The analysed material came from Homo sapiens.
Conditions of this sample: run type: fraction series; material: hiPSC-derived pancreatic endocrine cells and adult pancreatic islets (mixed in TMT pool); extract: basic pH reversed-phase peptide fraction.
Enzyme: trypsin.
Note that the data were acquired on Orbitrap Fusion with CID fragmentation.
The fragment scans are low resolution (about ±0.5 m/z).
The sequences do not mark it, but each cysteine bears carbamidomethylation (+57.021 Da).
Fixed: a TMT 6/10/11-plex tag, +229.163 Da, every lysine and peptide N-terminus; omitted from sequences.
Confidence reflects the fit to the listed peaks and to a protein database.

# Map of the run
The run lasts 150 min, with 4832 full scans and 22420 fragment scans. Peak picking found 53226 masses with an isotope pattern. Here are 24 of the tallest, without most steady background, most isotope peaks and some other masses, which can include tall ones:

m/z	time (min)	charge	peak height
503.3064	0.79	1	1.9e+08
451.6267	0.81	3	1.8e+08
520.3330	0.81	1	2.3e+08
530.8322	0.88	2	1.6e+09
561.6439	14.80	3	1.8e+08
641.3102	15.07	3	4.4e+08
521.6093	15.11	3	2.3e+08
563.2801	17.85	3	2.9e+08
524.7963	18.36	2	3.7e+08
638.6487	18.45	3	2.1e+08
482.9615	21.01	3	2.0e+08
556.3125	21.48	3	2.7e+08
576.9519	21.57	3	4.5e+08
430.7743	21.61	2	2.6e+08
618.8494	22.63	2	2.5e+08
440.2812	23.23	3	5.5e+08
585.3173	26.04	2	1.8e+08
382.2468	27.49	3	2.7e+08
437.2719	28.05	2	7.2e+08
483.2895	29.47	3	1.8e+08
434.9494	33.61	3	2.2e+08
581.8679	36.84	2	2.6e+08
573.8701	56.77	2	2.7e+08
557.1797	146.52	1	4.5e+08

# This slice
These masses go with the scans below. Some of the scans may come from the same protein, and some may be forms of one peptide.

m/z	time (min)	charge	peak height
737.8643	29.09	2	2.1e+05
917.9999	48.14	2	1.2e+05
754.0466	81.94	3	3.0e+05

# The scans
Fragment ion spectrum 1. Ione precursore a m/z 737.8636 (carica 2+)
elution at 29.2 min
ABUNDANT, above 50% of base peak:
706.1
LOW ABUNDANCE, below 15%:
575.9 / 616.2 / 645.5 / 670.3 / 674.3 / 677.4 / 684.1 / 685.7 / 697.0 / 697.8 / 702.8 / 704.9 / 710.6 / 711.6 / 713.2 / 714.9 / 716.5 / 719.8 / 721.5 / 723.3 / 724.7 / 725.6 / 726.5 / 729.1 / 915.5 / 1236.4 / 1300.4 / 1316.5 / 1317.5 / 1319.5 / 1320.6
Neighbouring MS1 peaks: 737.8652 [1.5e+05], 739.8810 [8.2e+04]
Rank 1: M(ox)NSYPYLADR
ID confidence: 60%
Protein: RNA-binding protein 7 (RBM7, Q9Y580), if the peptide is right
Peak labels: 716.5 [y(6)-H2O+]; 729.1 [precursor-H2O++]; 1300.4 [b(9)+]

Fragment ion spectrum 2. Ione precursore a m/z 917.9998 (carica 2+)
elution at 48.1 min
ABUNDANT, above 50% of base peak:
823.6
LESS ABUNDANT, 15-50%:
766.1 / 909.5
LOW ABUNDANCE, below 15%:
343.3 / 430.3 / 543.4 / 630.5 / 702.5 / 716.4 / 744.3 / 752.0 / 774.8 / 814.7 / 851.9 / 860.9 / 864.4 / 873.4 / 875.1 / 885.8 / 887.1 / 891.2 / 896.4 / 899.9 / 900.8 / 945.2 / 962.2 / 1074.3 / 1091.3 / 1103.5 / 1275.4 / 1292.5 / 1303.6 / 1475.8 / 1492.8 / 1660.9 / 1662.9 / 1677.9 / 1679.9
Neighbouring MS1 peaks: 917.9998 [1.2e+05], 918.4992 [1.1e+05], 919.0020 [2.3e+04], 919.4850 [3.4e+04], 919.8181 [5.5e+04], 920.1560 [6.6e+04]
Rank 1: ISLSNESNKVN(deam)GN
ID confidence: 98%
Protein: Glycogen phosphorylase, liver form (PYGL, P06737)
Peak labels: 716.4 [a(5)+]; 766.1 [b(10)++]; 823.6 [b(11)++]; 851.9 [b(12)++]; 873.4 [b(6)+]; 1292.5 [y(10)+]; 1475.8 [y(12)-NH3+]; 1492.8 [y(12)+]

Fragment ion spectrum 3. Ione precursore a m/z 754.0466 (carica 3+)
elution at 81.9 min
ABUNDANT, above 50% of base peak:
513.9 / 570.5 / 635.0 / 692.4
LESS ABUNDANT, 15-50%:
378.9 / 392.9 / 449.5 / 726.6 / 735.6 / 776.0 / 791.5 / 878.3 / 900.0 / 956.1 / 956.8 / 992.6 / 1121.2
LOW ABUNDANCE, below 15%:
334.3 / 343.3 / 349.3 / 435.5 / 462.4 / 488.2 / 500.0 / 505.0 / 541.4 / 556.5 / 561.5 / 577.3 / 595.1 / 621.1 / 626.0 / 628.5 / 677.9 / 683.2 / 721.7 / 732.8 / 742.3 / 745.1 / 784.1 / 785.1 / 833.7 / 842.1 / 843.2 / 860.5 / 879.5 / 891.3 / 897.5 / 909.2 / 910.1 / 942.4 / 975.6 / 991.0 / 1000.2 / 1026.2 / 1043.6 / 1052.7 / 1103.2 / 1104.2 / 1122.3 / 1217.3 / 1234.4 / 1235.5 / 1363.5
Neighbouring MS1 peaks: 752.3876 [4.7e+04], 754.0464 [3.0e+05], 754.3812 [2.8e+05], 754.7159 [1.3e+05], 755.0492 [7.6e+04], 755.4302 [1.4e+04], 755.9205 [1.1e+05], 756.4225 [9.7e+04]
Rank 1: SSHSGVLEIENSVDDLSSR
ID confidence: 99%
Protein: LINE-1 type transposase domain-containing protein 1 (L1TD1, Q5T7N2)
Peak labels: 343.3 [b(5)++]; 349.3 [y(3)+]; 392.9 [b(6)++]; 449.5 [b(7)++]; 462.4 [y(4)+]; 513.9 [b(8)++]; 541.4 [b(3)+]; 570.5 [b(9)++]; 577.3 [y(5)+]; 635.0 [b(10)++]; 692.4 [y(6)+]; 735.6 [b(12)++]; 776.0 [b(13)-H2O++]; 785.1 [b(13)++]; 791.5 [y(7)+]; 878.3 [y(8)+]; 897.5 [b(7)+]; 900.0 [b(15)++]; 956.8 [b(16)++]; 991.0 [b(17)-H2O++]; 992.6 [y(9)+]; 1000.2 [b(17)++]; 1043.6 [b(18)++]; 1121.2 [y(10)+]; 1122.3 [y(10)+ 13C]; 1234.4 [y(11)+]; 1235.5 [y(11)+ 13C]; 1363.5 [y(12)+]

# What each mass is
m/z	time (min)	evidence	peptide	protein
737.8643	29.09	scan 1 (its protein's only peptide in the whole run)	M(ox)NSYPYLADR (uncertain)	RBM7, if the peptide is right (rests on one peptide)
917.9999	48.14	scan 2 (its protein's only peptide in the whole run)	ISLSNESNKVN(deam)GN	PYGL (rests on one peptide)
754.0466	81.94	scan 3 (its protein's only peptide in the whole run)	SSHSGVLEIENSVDDLSSR	L1TD1 (rests on one peptide)